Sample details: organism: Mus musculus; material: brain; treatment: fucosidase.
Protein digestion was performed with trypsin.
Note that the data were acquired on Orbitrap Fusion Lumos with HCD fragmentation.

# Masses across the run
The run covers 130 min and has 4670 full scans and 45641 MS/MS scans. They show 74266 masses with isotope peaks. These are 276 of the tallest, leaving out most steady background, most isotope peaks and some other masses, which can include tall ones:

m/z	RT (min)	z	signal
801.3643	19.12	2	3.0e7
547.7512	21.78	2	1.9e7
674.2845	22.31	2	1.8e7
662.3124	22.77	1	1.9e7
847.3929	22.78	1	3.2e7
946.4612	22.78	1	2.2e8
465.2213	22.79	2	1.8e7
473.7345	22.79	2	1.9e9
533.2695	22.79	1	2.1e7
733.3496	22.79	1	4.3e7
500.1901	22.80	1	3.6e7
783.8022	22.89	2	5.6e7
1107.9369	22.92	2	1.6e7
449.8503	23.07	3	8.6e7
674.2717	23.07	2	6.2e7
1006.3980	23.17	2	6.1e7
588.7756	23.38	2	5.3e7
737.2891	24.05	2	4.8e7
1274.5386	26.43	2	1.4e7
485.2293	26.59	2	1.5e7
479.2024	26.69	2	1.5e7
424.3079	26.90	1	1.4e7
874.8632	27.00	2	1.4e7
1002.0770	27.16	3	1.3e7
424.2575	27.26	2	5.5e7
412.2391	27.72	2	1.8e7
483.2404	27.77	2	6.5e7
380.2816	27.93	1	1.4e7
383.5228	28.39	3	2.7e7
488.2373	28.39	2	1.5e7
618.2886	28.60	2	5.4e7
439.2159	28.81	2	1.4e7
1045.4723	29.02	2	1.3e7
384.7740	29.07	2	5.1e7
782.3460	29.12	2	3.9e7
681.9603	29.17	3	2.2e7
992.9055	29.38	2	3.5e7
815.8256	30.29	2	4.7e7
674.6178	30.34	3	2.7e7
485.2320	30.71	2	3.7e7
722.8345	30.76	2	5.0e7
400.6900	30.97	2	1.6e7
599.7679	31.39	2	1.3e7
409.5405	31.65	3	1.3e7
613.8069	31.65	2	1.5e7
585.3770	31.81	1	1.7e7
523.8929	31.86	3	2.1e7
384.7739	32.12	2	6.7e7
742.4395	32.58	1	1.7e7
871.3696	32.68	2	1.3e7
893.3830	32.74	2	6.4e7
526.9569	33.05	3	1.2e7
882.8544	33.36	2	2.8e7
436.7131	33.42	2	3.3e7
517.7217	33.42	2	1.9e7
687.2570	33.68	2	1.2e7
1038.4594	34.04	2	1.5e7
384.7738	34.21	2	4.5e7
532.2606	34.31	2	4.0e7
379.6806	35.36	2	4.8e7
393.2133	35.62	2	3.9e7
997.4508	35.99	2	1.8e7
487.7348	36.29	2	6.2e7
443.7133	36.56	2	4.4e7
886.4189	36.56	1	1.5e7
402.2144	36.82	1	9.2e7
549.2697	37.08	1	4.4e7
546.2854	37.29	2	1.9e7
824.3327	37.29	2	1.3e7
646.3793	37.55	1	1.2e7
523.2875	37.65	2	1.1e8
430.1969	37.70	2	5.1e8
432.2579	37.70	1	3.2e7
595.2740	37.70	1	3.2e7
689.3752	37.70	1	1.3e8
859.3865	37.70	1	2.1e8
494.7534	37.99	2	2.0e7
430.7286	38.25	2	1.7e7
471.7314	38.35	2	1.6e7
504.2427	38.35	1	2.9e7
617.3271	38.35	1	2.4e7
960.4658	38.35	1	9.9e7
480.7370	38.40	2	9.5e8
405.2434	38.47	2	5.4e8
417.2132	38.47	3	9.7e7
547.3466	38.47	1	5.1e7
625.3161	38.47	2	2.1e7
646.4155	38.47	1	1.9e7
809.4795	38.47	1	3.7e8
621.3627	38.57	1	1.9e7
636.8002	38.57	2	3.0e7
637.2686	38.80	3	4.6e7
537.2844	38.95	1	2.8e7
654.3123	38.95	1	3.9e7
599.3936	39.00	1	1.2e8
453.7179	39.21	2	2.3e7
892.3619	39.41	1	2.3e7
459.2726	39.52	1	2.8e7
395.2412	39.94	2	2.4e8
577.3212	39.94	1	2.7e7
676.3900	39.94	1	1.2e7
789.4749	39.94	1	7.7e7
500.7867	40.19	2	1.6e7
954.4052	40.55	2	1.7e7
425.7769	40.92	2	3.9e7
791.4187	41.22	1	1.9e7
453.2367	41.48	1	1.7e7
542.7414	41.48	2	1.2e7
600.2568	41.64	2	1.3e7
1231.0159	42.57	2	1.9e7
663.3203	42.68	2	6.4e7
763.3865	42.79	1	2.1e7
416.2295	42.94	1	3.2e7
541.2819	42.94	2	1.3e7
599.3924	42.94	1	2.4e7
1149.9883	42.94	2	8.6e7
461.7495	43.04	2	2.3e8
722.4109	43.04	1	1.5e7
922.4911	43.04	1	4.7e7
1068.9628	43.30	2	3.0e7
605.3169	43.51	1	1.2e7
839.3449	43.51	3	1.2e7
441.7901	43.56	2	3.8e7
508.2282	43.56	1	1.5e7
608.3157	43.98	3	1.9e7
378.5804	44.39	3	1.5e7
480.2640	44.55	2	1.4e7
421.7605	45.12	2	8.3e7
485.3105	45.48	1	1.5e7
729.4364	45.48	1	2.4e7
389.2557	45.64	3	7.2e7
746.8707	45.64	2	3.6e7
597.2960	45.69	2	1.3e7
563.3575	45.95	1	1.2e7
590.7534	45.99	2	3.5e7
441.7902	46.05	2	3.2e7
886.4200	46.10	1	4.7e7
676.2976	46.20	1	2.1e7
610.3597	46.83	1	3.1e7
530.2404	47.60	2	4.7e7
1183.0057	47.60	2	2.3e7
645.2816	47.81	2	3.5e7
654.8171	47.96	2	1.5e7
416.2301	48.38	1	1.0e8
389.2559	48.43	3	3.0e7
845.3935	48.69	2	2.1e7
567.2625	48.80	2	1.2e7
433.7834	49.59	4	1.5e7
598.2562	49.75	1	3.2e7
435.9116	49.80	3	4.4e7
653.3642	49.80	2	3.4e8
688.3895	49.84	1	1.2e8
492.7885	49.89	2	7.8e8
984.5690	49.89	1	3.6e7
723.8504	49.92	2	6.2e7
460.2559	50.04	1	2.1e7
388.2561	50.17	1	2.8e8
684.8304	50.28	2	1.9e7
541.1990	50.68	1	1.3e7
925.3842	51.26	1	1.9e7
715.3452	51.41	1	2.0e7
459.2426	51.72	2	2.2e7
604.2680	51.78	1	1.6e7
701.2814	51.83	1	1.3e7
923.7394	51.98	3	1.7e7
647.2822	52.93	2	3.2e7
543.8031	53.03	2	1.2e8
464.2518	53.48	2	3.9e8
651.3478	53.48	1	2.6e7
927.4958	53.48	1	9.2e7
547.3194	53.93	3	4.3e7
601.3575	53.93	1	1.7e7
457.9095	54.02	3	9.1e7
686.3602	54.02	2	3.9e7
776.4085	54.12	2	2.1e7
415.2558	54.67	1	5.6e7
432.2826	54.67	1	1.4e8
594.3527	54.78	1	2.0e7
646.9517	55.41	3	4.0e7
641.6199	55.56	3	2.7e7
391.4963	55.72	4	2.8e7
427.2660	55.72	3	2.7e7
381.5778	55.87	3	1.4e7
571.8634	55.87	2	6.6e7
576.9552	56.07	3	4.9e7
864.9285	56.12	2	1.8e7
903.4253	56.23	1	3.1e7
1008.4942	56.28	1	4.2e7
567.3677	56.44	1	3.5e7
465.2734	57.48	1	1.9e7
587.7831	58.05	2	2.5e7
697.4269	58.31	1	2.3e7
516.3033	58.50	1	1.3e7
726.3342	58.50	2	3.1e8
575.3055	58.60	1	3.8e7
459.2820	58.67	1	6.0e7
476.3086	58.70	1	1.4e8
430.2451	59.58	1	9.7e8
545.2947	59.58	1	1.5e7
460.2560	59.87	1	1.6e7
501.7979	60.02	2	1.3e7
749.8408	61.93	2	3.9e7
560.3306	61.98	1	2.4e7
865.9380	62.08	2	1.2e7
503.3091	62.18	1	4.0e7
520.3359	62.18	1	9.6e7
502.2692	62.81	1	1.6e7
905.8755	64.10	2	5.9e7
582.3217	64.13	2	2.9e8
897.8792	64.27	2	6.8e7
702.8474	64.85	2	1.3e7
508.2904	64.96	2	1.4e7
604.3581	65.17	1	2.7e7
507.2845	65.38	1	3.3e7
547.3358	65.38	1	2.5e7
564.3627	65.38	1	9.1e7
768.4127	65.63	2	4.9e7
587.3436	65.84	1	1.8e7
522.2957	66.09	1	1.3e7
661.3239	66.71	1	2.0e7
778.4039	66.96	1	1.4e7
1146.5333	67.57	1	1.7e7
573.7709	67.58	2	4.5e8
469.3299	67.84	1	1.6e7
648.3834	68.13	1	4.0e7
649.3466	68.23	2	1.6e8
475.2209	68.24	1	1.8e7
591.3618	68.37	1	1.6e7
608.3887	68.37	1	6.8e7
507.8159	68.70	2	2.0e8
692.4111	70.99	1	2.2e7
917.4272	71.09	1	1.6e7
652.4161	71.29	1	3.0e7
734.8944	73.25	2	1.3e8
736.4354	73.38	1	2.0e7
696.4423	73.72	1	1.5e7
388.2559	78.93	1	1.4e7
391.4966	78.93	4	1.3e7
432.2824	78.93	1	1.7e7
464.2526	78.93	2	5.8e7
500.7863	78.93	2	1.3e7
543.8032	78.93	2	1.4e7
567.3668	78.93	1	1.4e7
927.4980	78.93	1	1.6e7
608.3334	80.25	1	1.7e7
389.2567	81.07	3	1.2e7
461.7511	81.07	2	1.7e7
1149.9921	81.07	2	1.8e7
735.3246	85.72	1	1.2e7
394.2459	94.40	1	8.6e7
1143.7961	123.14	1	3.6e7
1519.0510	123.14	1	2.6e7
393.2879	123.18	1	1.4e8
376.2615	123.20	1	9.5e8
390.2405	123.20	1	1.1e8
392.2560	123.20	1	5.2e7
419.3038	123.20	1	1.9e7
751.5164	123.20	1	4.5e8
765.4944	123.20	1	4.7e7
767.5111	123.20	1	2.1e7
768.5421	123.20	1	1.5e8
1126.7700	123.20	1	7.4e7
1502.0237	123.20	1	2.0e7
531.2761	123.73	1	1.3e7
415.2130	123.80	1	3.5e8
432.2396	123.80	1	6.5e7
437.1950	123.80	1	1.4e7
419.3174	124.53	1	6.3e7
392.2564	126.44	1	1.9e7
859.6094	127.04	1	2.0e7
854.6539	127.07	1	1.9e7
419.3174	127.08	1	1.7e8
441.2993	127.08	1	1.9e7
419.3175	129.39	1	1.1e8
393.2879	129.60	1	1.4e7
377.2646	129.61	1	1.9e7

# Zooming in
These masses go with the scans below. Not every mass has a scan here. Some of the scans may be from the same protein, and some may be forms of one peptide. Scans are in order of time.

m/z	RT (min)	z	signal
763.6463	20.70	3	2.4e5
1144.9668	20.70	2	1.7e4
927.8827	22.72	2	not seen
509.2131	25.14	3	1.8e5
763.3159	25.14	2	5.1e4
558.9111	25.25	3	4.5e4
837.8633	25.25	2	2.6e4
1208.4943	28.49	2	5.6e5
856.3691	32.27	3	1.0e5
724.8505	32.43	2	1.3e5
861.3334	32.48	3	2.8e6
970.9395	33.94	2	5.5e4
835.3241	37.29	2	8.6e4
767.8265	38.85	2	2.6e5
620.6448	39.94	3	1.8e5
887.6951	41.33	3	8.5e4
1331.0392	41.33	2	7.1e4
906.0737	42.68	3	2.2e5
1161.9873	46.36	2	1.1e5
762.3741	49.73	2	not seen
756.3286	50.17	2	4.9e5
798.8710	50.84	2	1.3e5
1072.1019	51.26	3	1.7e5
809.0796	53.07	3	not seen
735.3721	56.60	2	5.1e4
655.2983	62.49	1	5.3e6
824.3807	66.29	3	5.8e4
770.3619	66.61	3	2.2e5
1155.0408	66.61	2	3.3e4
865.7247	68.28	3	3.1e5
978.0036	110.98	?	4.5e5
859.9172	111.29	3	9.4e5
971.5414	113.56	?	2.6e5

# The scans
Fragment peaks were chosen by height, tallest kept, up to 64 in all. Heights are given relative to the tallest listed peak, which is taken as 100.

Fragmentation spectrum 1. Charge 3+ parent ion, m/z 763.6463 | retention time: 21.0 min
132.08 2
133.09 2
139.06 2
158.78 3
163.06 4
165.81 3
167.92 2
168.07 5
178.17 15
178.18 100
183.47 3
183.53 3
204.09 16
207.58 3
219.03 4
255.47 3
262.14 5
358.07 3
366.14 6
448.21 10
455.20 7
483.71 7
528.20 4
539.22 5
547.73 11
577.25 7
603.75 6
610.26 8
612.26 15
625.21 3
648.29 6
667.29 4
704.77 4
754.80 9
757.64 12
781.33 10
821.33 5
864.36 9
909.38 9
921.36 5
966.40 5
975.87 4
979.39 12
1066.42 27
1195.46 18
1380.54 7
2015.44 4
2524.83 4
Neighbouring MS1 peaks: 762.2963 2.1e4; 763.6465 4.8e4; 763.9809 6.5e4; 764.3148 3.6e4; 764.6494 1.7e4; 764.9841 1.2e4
Proposed peptide: HQSEQGNQGQESDSEAEGEDK, firm, 99%
Annotation: y2 at 262.14, y4 at 448.21, b8++ at 455.20, b9++ at 483.71, b10-NH3++ at 539.22, b10++ at 547.73, y5 at 577.25, b11-NH3++ at 603.75, b5 at 610.26, b11++ at 612.26, y6 at 648.29, b6 at 667.29, b13-NH3++ at 704.77, y14++ at 754.80, precursor-H2O+++ at 757.64, b7 at 781.33, b15++ at 821.33, y8 at 864.36, b8 at 909.38, b17++ at 921.36, b9 at 966.40, y9 at 979.39, y10 at 1066.42, y11 at 1195.46, y13 at 1380.54

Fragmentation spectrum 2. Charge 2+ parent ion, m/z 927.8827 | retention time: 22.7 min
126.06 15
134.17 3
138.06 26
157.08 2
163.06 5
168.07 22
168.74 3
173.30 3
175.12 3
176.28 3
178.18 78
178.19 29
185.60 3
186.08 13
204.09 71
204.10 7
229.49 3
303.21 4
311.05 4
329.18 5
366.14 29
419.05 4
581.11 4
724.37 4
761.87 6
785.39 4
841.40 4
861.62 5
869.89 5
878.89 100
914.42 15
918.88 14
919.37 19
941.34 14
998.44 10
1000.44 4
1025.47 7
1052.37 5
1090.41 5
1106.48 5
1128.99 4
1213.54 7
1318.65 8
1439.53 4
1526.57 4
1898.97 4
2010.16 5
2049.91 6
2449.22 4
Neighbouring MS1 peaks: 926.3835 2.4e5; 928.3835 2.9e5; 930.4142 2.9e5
Proposed peptide: KAESSPNAEPSDEGNS(+79.97)R, fair, 70%
Annotation: y1 at 175.12, b3 at 329.18, b8 at 785.39, precursor-H3PO4++ at 878.89, b9 at 914.42, precursor-H2O++ at 918.88, precursor-NH3++ at 919.37, y8 at 941.34, y9-H2O at 1052.37, b12 at 1213.54, y13 at 1439.53, y14 at 1526.57

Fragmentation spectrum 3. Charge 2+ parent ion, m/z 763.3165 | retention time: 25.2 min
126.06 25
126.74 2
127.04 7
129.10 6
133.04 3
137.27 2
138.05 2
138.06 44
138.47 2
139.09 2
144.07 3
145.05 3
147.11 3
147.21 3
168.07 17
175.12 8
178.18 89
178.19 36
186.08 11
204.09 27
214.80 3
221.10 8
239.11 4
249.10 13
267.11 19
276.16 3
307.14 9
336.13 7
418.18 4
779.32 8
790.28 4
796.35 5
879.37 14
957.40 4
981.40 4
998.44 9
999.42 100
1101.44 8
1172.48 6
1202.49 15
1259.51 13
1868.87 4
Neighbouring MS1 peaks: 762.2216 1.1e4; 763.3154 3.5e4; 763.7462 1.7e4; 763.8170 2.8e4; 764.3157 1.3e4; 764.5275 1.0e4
Proposed peptide: EHSAGSC(+57.02)TNFQC(+57.02)K, firm, 99%
Annotation: y1-H2O at 129.10, Imm-C(cam) at 133.04, y1 at 147.11, a2 at 239.11, b2-H2O at 249.10, b2 at 267.11, y2 at 307.14, b3-H2O at 336.13, y3-NH3 at 418.18, y7 at 957.40, y9 at 1101.44, y10 at 1172.48, y11 at 1259.51

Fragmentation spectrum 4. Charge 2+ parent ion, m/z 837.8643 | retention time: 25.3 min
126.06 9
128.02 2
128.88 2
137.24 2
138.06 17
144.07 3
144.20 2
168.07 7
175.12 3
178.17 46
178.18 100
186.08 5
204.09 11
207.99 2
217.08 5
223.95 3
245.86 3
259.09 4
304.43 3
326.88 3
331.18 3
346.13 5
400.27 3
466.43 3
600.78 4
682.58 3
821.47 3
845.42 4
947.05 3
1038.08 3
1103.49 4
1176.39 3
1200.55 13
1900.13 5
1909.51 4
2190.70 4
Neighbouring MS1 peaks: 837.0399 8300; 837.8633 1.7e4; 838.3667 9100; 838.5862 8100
Proposed peptide: TDEEPEESEGGDRPK, good, 90%
Annotation: b2 at 217.08, b3 at 346.13, y3 at 400.27, y11++ at 600.78, y8 at 845.42, y10 at 1103.49, y11 at 1200.55

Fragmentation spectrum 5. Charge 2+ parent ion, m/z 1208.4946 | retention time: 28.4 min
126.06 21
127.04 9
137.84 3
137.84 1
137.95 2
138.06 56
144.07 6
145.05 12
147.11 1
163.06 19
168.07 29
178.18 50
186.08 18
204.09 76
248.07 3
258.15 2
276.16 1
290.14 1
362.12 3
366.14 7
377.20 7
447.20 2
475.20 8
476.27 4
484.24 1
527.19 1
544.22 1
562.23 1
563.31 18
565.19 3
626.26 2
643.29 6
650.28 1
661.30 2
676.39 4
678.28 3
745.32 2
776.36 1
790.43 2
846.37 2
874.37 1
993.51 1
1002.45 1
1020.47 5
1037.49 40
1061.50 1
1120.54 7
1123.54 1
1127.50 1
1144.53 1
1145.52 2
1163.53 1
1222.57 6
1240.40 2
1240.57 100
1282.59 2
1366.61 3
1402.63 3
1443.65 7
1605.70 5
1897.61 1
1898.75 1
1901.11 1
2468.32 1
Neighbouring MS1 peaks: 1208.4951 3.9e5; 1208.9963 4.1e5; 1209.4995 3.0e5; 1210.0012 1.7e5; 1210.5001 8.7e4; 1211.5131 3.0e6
Proposed peptide: SC(+57.02)N(+1378.48)ISVTEK, good, 90%
Annotation: ox HexNAc fragment at 138.06, ox HexNAc fragment at 144.07, y1 at 147.11, ox HexNAc-2H2O at 168.07, ox HexNAc-H2O at 186.08, ox HexNAc at 204.09, b2 at 248.07, y2-H2O at 258.15, y2 at 276.16, b3 at 362.12, ox HexHexNAc at 366.14, y3 at 377.20, a4 at 447.20, b4 at 475.20, y4 at 476.27, b5-H2O at 544.22, b5 at 562.23, y5 at 563.31, b6-H2O at 643.29, b6 at 661.30, y6 at 676.39, b7-NH3 at 745.32, y7 at 790.43, Y0 at 1037.49, Y1 at 1240.57, Y2 at 1443.65, Y3 at 1605.70

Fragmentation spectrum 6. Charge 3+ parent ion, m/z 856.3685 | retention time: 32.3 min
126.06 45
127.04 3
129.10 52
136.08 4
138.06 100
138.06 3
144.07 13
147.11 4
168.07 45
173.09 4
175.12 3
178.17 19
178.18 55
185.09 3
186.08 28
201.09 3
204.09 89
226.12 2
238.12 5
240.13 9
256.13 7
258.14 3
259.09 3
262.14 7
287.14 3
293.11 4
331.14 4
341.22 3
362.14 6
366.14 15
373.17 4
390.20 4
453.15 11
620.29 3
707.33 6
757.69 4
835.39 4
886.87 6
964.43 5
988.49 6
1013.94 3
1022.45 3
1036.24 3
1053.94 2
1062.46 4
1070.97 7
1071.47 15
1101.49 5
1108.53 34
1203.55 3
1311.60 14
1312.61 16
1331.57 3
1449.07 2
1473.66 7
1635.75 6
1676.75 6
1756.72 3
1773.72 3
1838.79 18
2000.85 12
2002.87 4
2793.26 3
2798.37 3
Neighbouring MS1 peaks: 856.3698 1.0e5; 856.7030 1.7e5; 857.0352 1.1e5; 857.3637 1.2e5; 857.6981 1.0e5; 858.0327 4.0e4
Proposed peptide: AEKPSALNS(+79.97)EEETHEQSTEQDK, fair, 65%; alternatively AEKPS(+79.97)ALNSEEETHEQSTEQDK, speculative, 20%
The peaks do not settle the modification site.
Annotation for the first candidate: y1-H2O at 129.10, y1 at 147.11, a2 at 173.09, b2 at 201.09, y2 at 262.14, y3-NH3 at 373.17, y3 at 390.20, y5 at 620.29, y6 at 707.33, y7 at 835.39, y15-H3PO4++ at 886.87, y8 at 964.43, y18-H3PO4++ at 1022.45, y19-H3PO4++ at 1070.97, y19-H3PO4++ iso1 at 1071.47, y9 at 1101.49, y11 at 1331.57

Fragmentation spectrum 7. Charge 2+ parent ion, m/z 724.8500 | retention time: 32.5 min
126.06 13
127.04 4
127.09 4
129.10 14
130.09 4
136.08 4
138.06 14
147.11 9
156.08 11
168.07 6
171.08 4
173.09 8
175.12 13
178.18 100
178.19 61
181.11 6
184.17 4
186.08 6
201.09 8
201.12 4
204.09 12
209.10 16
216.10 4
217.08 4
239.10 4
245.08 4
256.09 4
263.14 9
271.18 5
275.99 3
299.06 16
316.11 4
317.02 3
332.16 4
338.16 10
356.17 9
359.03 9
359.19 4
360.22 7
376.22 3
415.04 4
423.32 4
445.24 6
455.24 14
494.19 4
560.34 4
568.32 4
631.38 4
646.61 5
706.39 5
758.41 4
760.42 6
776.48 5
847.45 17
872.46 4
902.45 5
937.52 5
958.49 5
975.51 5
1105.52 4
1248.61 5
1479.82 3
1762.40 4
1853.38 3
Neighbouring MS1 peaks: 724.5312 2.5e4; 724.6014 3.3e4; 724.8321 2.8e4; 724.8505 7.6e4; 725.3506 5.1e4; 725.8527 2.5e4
Proposed peptide: AEDGTQSEATVNVK, firm, 99%
Annotation: y1-H2O at 129.10, y1-NH3 at 130.09, y1 at 147.11, a2 at 173.09, b2 at 201.09, b3 at 316.11, y3 at 360.22, y5 at 560.34, y6 at 631.38, y7 at 760.42, y8 at 847.45, y9-NH3 at 958.49, y9 at 975.51, y12 at 1248.61

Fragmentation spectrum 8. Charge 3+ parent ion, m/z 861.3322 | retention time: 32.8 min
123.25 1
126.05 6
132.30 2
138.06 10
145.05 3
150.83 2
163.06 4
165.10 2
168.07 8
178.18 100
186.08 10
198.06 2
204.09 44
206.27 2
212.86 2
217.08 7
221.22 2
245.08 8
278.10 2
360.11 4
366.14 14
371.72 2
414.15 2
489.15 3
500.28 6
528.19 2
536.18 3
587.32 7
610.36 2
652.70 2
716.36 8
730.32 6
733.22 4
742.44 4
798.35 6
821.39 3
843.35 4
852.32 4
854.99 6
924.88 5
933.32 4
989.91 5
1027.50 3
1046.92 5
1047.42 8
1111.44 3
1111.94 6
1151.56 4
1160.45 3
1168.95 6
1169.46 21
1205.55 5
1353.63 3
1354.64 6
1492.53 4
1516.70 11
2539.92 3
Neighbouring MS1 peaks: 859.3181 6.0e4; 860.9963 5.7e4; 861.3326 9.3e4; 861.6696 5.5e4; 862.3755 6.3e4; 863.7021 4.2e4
Proposed peptide: no peptide assigned

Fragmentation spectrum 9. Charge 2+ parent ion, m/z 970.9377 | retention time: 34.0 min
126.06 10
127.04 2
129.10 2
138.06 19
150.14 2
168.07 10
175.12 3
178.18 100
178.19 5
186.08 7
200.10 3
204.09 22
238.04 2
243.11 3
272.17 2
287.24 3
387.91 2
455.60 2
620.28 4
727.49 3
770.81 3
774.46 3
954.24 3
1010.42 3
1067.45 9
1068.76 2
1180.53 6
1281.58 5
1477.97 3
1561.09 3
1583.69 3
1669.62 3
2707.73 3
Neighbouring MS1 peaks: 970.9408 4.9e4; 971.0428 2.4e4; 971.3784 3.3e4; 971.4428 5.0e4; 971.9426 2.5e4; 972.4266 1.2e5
Proposed peptide: AQSASSQTLGSSTDC(+57.02)STPR, firm, 99%
Annotation: y1 at 175.12, b2 at 200.10, y2 at 272.17, y5 at 620.28, y9 at 1010.42, y10 at 1067.45, y11 at 1180.53, y12 at 1281.58, y15 at 1583.69

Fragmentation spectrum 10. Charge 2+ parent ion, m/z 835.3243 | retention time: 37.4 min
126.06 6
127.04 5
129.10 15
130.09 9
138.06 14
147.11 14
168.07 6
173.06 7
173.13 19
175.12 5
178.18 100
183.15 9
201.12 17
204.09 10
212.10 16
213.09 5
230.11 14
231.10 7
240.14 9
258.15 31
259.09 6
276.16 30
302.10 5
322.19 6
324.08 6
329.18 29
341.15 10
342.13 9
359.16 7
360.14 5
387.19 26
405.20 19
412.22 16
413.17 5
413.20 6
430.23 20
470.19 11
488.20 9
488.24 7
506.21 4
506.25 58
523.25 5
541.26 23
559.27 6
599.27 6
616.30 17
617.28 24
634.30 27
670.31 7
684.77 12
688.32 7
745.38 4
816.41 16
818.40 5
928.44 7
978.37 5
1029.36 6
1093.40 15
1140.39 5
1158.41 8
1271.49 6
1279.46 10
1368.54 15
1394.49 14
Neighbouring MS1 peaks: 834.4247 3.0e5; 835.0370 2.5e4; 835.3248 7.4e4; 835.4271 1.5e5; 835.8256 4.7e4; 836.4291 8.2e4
Proposed peptide: DGEPIENEEEDDEK and a sodium ion in place of a proton (+21.982 Da), position not fixed by the fragments, good, 90%
Annotation: y1-H2O at 129.10, y1-NH3 at 130.09, y1 at 147.11, b2 at 173.06, y2-H2O at 258.15, y2 at 276.16, b3 at 302.10, y4-H2O at 488.20, y4 at 506.21, y11++ at 684.77, y8 at 1029.36, y9-H2O at 1140.39, y9 at 1158.41, y10 at 1271.49, b11 at 1279.46, y11 at 1368.54, b12 at 1394.49

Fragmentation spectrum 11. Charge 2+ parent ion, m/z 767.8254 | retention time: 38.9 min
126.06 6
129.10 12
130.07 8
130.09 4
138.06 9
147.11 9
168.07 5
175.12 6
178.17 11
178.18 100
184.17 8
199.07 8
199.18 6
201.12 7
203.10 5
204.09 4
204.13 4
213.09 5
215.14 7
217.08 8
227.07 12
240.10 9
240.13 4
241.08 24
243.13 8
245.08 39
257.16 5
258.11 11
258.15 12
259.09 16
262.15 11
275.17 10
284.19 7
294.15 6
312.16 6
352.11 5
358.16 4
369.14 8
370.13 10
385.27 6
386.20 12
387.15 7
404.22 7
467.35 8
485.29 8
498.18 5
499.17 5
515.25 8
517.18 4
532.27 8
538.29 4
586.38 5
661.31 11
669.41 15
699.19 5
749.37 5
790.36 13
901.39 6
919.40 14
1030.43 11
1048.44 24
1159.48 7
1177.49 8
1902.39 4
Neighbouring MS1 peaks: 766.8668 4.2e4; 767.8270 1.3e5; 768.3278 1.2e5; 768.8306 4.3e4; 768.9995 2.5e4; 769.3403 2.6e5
Proposed peptide: EDLEEEEEQEQK, firm, 99%
Annotation: y1-H2O at 129.10, y1-NH3 at 130.09, y1 at 147.11, a2 at 217.08, b2-H2O at 227.07, b2 at 245.08, y2-H2O at 257.16, y2-NH3 at 258.15, y2 at 275.17, b3 at 358.16, int. EEQ-H2O at 369.14, y3-H2O at 386.20, int. EEQ at 387.15, y3 at 404.22, y4-NH3 at 515.25, int. EEEE at 517.18, y4 at 532.27, y5 at 661.31, y6 at 790.36, y7-H2O at 901.39, y7 at 919.40, y8-H2O at 1030.43, y8 at 1048.44, y9-H2O at 1159.48, y9 at 1177.49

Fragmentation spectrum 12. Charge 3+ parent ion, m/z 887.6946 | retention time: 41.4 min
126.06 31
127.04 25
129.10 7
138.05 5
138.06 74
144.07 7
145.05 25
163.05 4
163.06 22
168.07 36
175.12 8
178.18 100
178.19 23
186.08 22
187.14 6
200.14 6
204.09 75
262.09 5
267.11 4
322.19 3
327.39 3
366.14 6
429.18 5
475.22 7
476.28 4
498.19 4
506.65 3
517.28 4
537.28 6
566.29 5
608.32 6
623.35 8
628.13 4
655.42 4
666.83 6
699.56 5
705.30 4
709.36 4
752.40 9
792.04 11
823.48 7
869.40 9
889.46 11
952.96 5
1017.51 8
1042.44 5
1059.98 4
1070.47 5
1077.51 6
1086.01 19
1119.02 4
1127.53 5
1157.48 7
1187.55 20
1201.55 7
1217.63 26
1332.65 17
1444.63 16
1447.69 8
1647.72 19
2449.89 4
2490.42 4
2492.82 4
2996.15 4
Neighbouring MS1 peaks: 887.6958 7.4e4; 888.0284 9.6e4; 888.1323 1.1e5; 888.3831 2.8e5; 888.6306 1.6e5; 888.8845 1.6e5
Proposed peptide: TC(+57.02)LSN(+1216.42)C(+57.02)TASQFR, good, 90%
Annotation: ox HexNAc fragment at 138.06, ox HexNAc fragment at 144.07, ox HexNAc-2H2O at 168.07, y1 at 175.12, ox HexNAc-H2O at 186.08, ox HexNAc at 204.09, b2 at 262.09, y2 at 322.19, ox HexHexNAc at 366.14, y4 at 537.28, y5 at 608.32, y6 at 709.36, y7 at 869.40, y9 at 1070.47, Y0 at 1444.63, Y1 at 1647.72

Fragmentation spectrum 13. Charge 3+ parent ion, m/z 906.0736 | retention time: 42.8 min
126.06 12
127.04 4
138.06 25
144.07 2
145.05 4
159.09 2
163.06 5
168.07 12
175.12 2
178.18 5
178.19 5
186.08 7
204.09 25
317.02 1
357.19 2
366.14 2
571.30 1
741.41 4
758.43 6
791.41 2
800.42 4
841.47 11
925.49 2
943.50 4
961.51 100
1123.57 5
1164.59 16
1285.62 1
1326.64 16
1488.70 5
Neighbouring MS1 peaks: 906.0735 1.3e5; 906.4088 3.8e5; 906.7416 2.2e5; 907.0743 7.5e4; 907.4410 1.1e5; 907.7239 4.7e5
Proposed peptide: unidentified

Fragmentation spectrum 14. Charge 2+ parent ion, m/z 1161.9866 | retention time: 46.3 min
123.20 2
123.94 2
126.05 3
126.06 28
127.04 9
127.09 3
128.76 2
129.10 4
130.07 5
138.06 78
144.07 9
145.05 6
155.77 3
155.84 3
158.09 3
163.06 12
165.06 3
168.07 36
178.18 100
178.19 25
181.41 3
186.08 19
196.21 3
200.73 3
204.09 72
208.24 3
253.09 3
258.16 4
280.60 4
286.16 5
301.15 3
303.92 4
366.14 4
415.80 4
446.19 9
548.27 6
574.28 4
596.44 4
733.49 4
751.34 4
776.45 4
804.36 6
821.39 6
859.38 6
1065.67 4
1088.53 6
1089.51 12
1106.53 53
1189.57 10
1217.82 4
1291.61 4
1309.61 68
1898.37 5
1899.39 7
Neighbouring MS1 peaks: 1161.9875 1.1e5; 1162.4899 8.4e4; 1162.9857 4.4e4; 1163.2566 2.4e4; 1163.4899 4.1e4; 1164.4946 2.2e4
Proposed peptide: VWC(+57.02)LGN(+1216.42)ETK, good, 90%
Annotation: y1-H2O at 129.10, ox HexNAc fragment at 138.06, ox HexNAc fragment at 144.07, ox HexNAc-2H2O at 168.07, ox HexNAc-H2O at 186.08, ox HexNAc at 204.09, a2 at 258.16, b2 at 286.16, ox HexHexNAc at 366.14, b3 at 446.19, y5 at 548.27, y7-NH3 at 804.36, y7 at 821.39, b7 at 859.38, Y0 at 1106.53, Y1 at 1309.61

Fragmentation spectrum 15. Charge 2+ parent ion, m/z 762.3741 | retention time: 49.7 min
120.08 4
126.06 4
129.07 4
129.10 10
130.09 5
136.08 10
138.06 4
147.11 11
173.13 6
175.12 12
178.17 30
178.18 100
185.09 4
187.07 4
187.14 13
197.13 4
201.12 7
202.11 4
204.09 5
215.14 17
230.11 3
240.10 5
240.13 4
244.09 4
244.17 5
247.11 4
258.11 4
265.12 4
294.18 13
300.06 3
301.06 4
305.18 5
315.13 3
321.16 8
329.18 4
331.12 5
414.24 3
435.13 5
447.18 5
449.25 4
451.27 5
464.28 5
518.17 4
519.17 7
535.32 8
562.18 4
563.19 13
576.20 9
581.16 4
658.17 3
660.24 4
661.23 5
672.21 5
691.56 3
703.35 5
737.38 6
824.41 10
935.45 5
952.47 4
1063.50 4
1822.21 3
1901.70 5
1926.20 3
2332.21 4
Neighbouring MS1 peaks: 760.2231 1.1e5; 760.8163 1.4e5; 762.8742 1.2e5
Proposed peptide: LSGGEQQSSDAGLFK, firm, 99%
Annotation: Imm-F at 120.08, y1-H2O at 129.10, y1-NH3 at 130.09, y1 at 147.11, a2 at 173.13, b2 at 201.12, b3-H2O at 240.13, y2 at 294.18, y4 at 464.28, y5 at 535.32, y7 at 737.38, y8 at 824.41, y9-NH3 at 935.45, y9 at 952.47, y10-NH3 at 1063.50

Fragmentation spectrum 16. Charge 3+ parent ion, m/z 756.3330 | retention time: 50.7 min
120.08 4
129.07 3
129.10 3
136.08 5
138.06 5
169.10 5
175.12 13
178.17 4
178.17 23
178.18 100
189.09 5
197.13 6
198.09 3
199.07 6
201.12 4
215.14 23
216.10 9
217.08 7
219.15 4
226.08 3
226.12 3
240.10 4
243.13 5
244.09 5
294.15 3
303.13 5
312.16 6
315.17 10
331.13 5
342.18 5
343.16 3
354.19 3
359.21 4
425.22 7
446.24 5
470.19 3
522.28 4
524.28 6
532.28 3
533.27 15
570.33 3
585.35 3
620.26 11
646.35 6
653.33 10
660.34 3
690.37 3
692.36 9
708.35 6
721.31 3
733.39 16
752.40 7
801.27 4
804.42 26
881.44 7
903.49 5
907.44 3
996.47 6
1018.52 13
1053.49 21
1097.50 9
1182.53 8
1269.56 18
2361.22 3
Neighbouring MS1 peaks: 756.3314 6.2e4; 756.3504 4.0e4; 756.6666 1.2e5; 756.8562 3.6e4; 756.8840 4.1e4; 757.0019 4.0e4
Proposed peptide: RQS(+79.97)S(+79.97)VTSQSQDVASLSSPSR, good, 95%
Annotation: y1 at 175.12, int. SQS at 303.13, y6-NH3++ at 315.17, int. SQD at 331.13, y3-NH3 at 342.18, int. QDV at 343.16, b3-H3PO4 at 354.19, y3 at 359.21, y4 at 446.24, y5 at 533.27, b5-H3PO4 at 620.26, y6 at 646.35, y7 at 733.39, b6-H2O at 801.27, y8 at 804.42, y9 at 903.49, y10 at 1018.52

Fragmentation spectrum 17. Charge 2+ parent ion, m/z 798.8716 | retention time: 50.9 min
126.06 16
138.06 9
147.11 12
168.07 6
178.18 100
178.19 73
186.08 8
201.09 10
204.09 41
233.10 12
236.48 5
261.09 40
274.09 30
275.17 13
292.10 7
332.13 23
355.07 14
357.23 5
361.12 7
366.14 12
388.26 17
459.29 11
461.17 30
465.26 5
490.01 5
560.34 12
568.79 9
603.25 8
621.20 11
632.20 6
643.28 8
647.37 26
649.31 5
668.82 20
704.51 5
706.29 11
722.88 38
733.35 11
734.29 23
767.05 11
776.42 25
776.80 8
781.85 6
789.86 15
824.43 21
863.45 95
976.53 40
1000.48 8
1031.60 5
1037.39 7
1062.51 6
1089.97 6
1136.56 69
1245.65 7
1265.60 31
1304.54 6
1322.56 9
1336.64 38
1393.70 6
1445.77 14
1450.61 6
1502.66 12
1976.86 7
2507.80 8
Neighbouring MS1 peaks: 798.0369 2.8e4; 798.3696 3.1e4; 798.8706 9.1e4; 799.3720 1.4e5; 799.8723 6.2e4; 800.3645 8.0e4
Proposed peptide: MEAEC(+57.02)LSESTALQK, firm, 99%
Annotation: y1 at 147.11, int. EA at 201.09, a2 at 233.10, b2 at 261.09, y2 at 275.17, b3 at 332.13, int. AEC(+57.02) at 361.12, y3 at 388.26, y4 at 459.29, b4 at 461.17, y5 at 560.34, y10++ at 568.79, b5 at 621.20, y6 at 647.37, y12++ at 668.82, a6 at 706.29, y13++ at 733.35, b6 at 734.29, y7 at 776.42, precursor-H2O++ at 789.86, y8 at 863.45, y9 at 976.53, b9 at 1037.39, y10 at 1136.56, y11 at 1265.60, b12-H2O at 1304.54, b12 at 1322.56, y12 at 1336.64, b13 at 1450.61

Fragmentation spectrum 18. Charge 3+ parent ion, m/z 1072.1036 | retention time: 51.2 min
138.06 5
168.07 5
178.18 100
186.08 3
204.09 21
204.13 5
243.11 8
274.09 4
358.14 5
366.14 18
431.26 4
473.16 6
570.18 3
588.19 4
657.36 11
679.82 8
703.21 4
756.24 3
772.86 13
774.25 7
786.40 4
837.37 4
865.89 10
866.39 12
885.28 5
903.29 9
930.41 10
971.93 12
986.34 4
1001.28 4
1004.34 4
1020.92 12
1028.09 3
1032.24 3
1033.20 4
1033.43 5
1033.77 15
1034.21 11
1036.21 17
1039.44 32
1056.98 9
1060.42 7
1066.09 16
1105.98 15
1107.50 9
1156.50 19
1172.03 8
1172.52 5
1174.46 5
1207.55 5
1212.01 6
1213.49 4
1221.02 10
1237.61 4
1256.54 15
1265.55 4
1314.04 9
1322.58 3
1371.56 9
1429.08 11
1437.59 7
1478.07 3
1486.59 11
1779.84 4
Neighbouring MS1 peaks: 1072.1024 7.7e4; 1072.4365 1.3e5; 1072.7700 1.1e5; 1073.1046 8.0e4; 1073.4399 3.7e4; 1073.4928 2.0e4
Proposed peptide: GGQDDDDAETGLT(+79.97)EGEGEGEEEKEPENLGK, firm, 99%
Annotation: y2 at 204.13, b3 at 243.11, b4 at 358.14, y4 at 431.26, b5 at 473.16, b6-H2O at 570.18, b6 at 588.19, y6 at 657.36, y12++ at 679.82, b7 at 703.21, b8-H2O at 756.24, y14++ at 772.86, b8 at 774.25, y7 at 786.40, y15++ at 837.37, y16++ at 865.89, y16++ iso1 at 866.39, b9-H2O at 885.28, b9 at 903.29, y17++ at 930.41, y18-H3PO4++ at 971.93, b10-H2O at 986.34, b10 at 1004.34, y18++ at 1020.92, precursor-H3PO4+++ at 1039.44, y20-H3PO4++ at 1056.98, precursor-H2O+++ at 1066.09, y20++ at 1105.98, y21-H3PO4++ at 1107.50, y21++ at 1156.50, y22-H3PO4++ at 1172.03, b12 at 1174.46, y23-H3PO4++ at 1207.55, y22-H2O++ at 1212.01, y22++ at 1221.02, y23++ at 1256.54, y24++ at 1314.04, y25-H3PO4++ at 1322.58, y25++ at 1371.56, y26++ at 1429.08, y27-H3PO4++ at 1437.59, y27-NH3++ at 1478.07, y27++ at 1486.59

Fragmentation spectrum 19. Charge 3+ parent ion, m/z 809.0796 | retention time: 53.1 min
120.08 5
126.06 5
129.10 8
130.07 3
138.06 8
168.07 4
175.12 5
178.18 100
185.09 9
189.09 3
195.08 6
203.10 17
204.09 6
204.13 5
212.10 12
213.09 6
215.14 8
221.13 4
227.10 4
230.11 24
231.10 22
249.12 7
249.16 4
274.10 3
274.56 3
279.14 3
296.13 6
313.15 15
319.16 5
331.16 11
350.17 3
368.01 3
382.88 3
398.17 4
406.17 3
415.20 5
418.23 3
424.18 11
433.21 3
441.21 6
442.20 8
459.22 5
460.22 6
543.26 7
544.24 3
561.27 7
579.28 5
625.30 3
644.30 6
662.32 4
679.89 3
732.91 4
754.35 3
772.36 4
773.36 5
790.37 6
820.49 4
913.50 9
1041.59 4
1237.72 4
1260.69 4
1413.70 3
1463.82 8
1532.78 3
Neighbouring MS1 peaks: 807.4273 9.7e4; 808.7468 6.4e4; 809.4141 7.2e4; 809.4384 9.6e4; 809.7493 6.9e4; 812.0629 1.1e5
Proposed peptide: TEVSEANTEPEPVKPEGLVVN(+0.98)GK as its M+1 isotope, good, 85%
Annotation: y1-H2O at 129.10, a2 at 203.10, y2 at 204.13, b2-H2O at 213.09, b2 at 231.10, y3 at 319.16, y4 at 418.23, y9 at 913.50, y10 at 1041.59, y12 at 1237.72, y14 at 1463.82

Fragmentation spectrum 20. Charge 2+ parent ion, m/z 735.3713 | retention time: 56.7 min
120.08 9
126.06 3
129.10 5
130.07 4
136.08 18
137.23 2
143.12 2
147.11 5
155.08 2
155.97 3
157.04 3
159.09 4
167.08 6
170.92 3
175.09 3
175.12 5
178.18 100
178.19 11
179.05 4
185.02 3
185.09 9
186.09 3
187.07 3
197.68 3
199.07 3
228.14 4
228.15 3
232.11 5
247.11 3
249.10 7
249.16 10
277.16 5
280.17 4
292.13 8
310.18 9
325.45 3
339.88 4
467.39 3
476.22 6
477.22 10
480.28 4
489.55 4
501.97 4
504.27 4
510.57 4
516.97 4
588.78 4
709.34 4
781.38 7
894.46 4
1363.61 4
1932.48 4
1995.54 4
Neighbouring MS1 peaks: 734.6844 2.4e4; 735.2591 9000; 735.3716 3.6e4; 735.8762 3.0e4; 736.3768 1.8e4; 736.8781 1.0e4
Proposed peptide: IYNANIDDAGIYK, good, 90%
Annotation: y1-H2O at 129.10, Imm-Y at 136.08, y1 at 147.11, a2 at 249.16, b2 at 277.16, y2 at 310.18, y4 at 480.28, y7 at 781.38, y8 at 894.46

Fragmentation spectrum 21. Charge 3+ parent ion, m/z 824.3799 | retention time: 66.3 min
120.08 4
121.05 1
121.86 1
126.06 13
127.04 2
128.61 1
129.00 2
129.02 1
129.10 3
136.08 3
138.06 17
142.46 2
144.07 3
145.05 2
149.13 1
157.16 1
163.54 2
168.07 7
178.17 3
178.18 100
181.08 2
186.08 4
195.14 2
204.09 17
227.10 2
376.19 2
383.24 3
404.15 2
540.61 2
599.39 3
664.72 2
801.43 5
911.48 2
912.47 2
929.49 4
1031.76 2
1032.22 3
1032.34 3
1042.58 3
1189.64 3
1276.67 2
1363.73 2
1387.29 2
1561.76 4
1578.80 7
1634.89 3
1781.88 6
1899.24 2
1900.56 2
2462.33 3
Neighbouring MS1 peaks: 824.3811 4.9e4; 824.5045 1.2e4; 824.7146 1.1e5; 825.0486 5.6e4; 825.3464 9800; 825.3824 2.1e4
Proposed peptide: TN(+892.32)SSFIQGFVDHVK, good, 90%
Annotation: Imm-F at 120.08, y1-H2O at 129.10, ox HexNAc fragment at 138.06, ox HexNAc fragment at 144.07, ox HexNAc-2H2O at 168.07, ox HexNAc-H2O at 186.08, ox HexNAc at 204.09, y3 at 383.24, y7 at 801.43, y8-H2O at 911.48, y8-NH3 at 912.47, y8 at 929.49, y9 at 1042.58, y10 at 1189.64, y11 at 1276.67, y12 at 1363.73, Y0 at 1578.80, Y1 at 1781.88

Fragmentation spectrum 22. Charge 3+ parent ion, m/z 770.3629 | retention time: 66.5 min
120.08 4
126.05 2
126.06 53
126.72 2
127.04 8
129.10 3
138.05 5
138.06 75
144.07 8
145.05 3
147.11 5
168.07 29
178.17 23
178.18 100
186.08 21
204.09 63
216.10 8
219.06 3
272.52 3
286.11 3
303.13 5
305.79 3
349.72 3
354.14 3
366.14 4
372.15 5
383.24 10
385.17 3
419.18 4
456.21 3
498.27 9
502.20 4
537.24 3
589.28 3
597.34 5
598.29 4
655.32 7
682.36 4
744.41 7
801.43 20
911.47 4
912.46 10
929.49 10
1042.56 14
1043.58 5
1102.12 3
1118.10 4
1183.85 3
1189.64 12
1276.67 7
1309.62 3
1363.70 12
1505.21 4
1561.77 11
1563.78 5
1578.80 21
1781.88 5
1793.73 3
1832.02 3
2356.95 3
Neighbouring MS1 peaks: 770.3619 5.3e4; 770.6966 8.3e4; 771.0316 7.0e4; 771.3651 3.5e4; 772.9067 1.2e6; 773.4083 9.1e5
Proposed peptide: TNSSFIQGFVDHVK plus an N-glycan near 730 Da; its composition is open, good, 90%
Annotation: Imm-F at 120.08, y1-H2O at 129.10, ox HexNAc fragment at 138.06, ox HexNAc fragment at 144.07, y1 at 147.11, ox HexNAc-2H2O at 168.07, ox HexNAc-H2O at 186.08, ox HexNAc at 204.09, b2 at 216.10, b3-NH3 at 286.11, b3 at 303.13, ox HexHexNAc at 366.14, b4-H2O at 372.15, y3 at 383.24, y4 at 498.27, b5 at 537.24, y5 at 597.34, y12++ at 682.36, y6 at 744.41, y7 at 801.43, y8-H2O at 911.47, y8-NH3 at 912.46, y8 at 929.49, y9 at 1042.56, y10 at 1189.64, y11 at 1276.67, y12 at 1363.70, Y0 at 1578.80, Y1 at 1781.88

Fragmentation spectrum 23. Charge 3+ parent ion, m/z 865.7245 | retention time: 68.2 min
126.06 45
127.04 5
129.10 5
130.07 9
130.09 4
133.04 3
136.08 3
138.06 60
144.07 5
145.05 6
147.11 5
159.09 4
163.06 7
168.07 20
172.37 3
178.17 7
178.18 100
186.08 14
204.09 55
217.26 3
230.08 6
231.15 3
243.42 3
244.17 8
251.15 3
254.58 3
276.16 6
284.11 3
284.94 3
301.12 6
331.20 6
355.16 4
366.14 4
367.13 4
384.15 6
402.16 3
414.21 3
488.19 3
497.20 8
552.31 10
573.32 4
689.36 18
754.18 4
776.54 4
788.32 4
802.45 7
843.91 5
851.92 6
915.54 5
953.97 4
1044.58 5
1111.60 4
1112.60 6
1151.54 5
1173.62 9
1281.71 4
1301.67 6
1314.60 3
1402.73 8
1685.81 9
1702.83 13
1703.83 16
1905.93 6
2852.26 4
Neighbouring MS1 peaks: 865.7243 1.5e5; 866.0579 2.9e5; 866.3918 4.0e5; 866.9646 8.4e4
Proposed peptide: DN(+892.32)ATQEEILHYLEK, good, 90%
Annotation: y1-H2O at 129.10, y2-NH3++ at 130.07, y1-NH3 at 130.09, Imm-Y at 136.08, ox HexNAc fragment at 138.06, ox HexNAc fragment at 144.07, y1 at 147.11, ox HexNAc-2H2O at 168.07, ox HexNAc-H2O at 186.08, ox HexNAc at 204.09, b2 at 230.08, int. LH at 251.15, y2 at 276.16, b3 at 301.12, ox HexHexNAc at 366.14, b4-H2O at 384.15, b4 at 402.16, int. LHY at 414.21, y4 at 552.31, y5 at 689.36, b7 at 788.32, y6 at 802.45, Y0++ at 851.92, y7 at 915.54, y8 at 1044.58, b10 at 1151.54, y9 at 1173.62, y10 at 1301.67, b11 at 1314.60, y11 at 1402.73, Y0 at 1702.83, Y0 iso1 at 1703.83, Y1 at 1905.93

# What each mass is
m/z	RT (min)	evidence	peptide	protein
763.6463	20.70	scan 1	HQSEQGNQGQESDSEAEGEDK	Sparcl1
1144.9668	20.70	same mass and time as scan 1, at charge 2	HQSEQGNQGQESDSEAEGEDK	Sparcl1
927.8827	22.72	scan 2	KAESSPNAEPSDEGNS(+79.97)R (uncertain)	Sparcl1, if the peptide is right
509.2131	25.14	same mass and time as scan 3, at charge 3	EHSAGSC(+57.02)TNFQC(+57.02)K	Sparcl1
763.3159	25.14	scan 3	EHSAGSC(+57.02)TNFQC(+57.02)K	Sparcl1
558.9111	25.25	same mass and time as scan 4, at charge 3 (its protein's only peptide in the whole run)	TDEEPEESEGGDRPK	Tmem169 (rests on one peptide)
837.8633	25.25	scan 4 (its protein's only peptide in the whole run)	TDEEPEESEGGDRPK	Tmem169 (rests on one peptide)
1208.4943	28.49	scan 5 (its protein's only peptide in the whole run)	SC(+57.02)N(+1378.48)ISVTEK	Emb (rests on one peptide)
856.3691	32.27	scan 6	AEKPSALNS(+79.97)EEETHEQSTEQDK (site uncertain)	Sparcl1
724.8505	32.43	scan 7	AEDGTQSEATVNVK	Ncam1
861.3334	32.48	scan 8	unlabelled	-
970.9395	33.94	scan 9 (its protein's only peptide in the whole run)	AQSASSQTLGSSTDC(+57.02)STPR	Tmem266 (rests on one peptide)
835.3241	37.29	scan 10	DGEPIENEEEDDEK with a sodium ion in place of a proton (+21.982 Da) (unlocalised)	Ncam1
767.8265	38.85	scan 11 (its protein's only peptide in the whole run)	EDLEEEEEQEQK	Stk11ip (rests on one peptide)
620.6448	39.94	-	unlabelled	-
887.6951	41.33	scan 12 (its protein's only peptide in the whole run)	TC(+57.02)LSN(+1216.42)C(+57.02)TASQFR	Lrp1b (rests on one peptide)
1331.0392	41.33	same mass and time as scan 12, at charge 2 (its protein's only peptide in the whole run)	TC(+57.02)LSN(+1216.42)C(+57.02)TASQFR	Lrp1b (rests on one peptide)
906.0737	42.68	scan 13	unlabelled	-
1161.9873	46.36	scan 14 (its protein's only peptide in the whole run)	VWC(+57.02)LGN(+1216.42)ETK	Robo1 (rests on one peptide)
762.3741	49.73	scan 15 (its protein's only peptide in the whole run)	LSGGEQQSSDAGLFK	Rbm6 (rests on one peptide)
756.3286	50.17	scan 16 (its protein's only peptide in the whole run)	RQS(+79.97)S(+79.97)VTSQSQDVASLSSPSR	Atp2b2 (rests on one peptide)
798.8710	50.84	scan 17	MEAEC(+57.02)LSESTALQK	Fasn
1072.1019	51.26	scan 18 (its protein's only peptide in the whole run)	GGQDDDDAETGLT(+79.97)EGEGEGEEEKEPENLGK	Syt2 (rests on one peptide)
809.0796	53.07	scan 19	TEVSEANTEPEPVKPEGLVVN(+0.98)GK as its M+1 isotope	Add2
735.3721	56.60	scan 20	IYNANIDDAGIYK	Ncam1
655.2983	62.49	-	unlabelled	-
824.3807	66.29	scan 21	TN(+892.32)SSFIQGFVDHVK	Psap
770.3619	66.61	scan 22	TNSSFIQGFVDHVK, glycosylated (about 730 Da of glycan, composition uncertain)	Psap
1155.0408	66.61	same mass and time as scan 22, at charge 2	TNSSFIQGFVDHVK, glycosylated (about 730 Da of glycan, composition uncertain)	Psap
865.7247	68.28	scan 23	DN(+892.32)ATQEEILHYLEK	Psap
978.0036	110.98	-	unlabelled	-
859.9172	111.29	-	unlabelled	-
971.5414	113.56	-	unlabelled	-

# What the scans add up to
- Scans 1, 3 and 6: 3 peptides of SPARC-like protein 1 (Sparcl1, P70663). These scans cover residues 62-83, 259-279 and 413-425 of its 650 residues. Scan 2 may belong here too.
- Scans 7, 10 and 20: 3 peptides of Neural cell adhesion molecule 1 (Ncam1, P13595). These scans cover residues 83-95, 100-113 and 250-263 of its 1115 residues.
- Scans 21, 22 and 23: 2 peptides of Prosaposin (Psap, Q61207). These scans cover residues 79-92 and 213-226 of its 557 residues.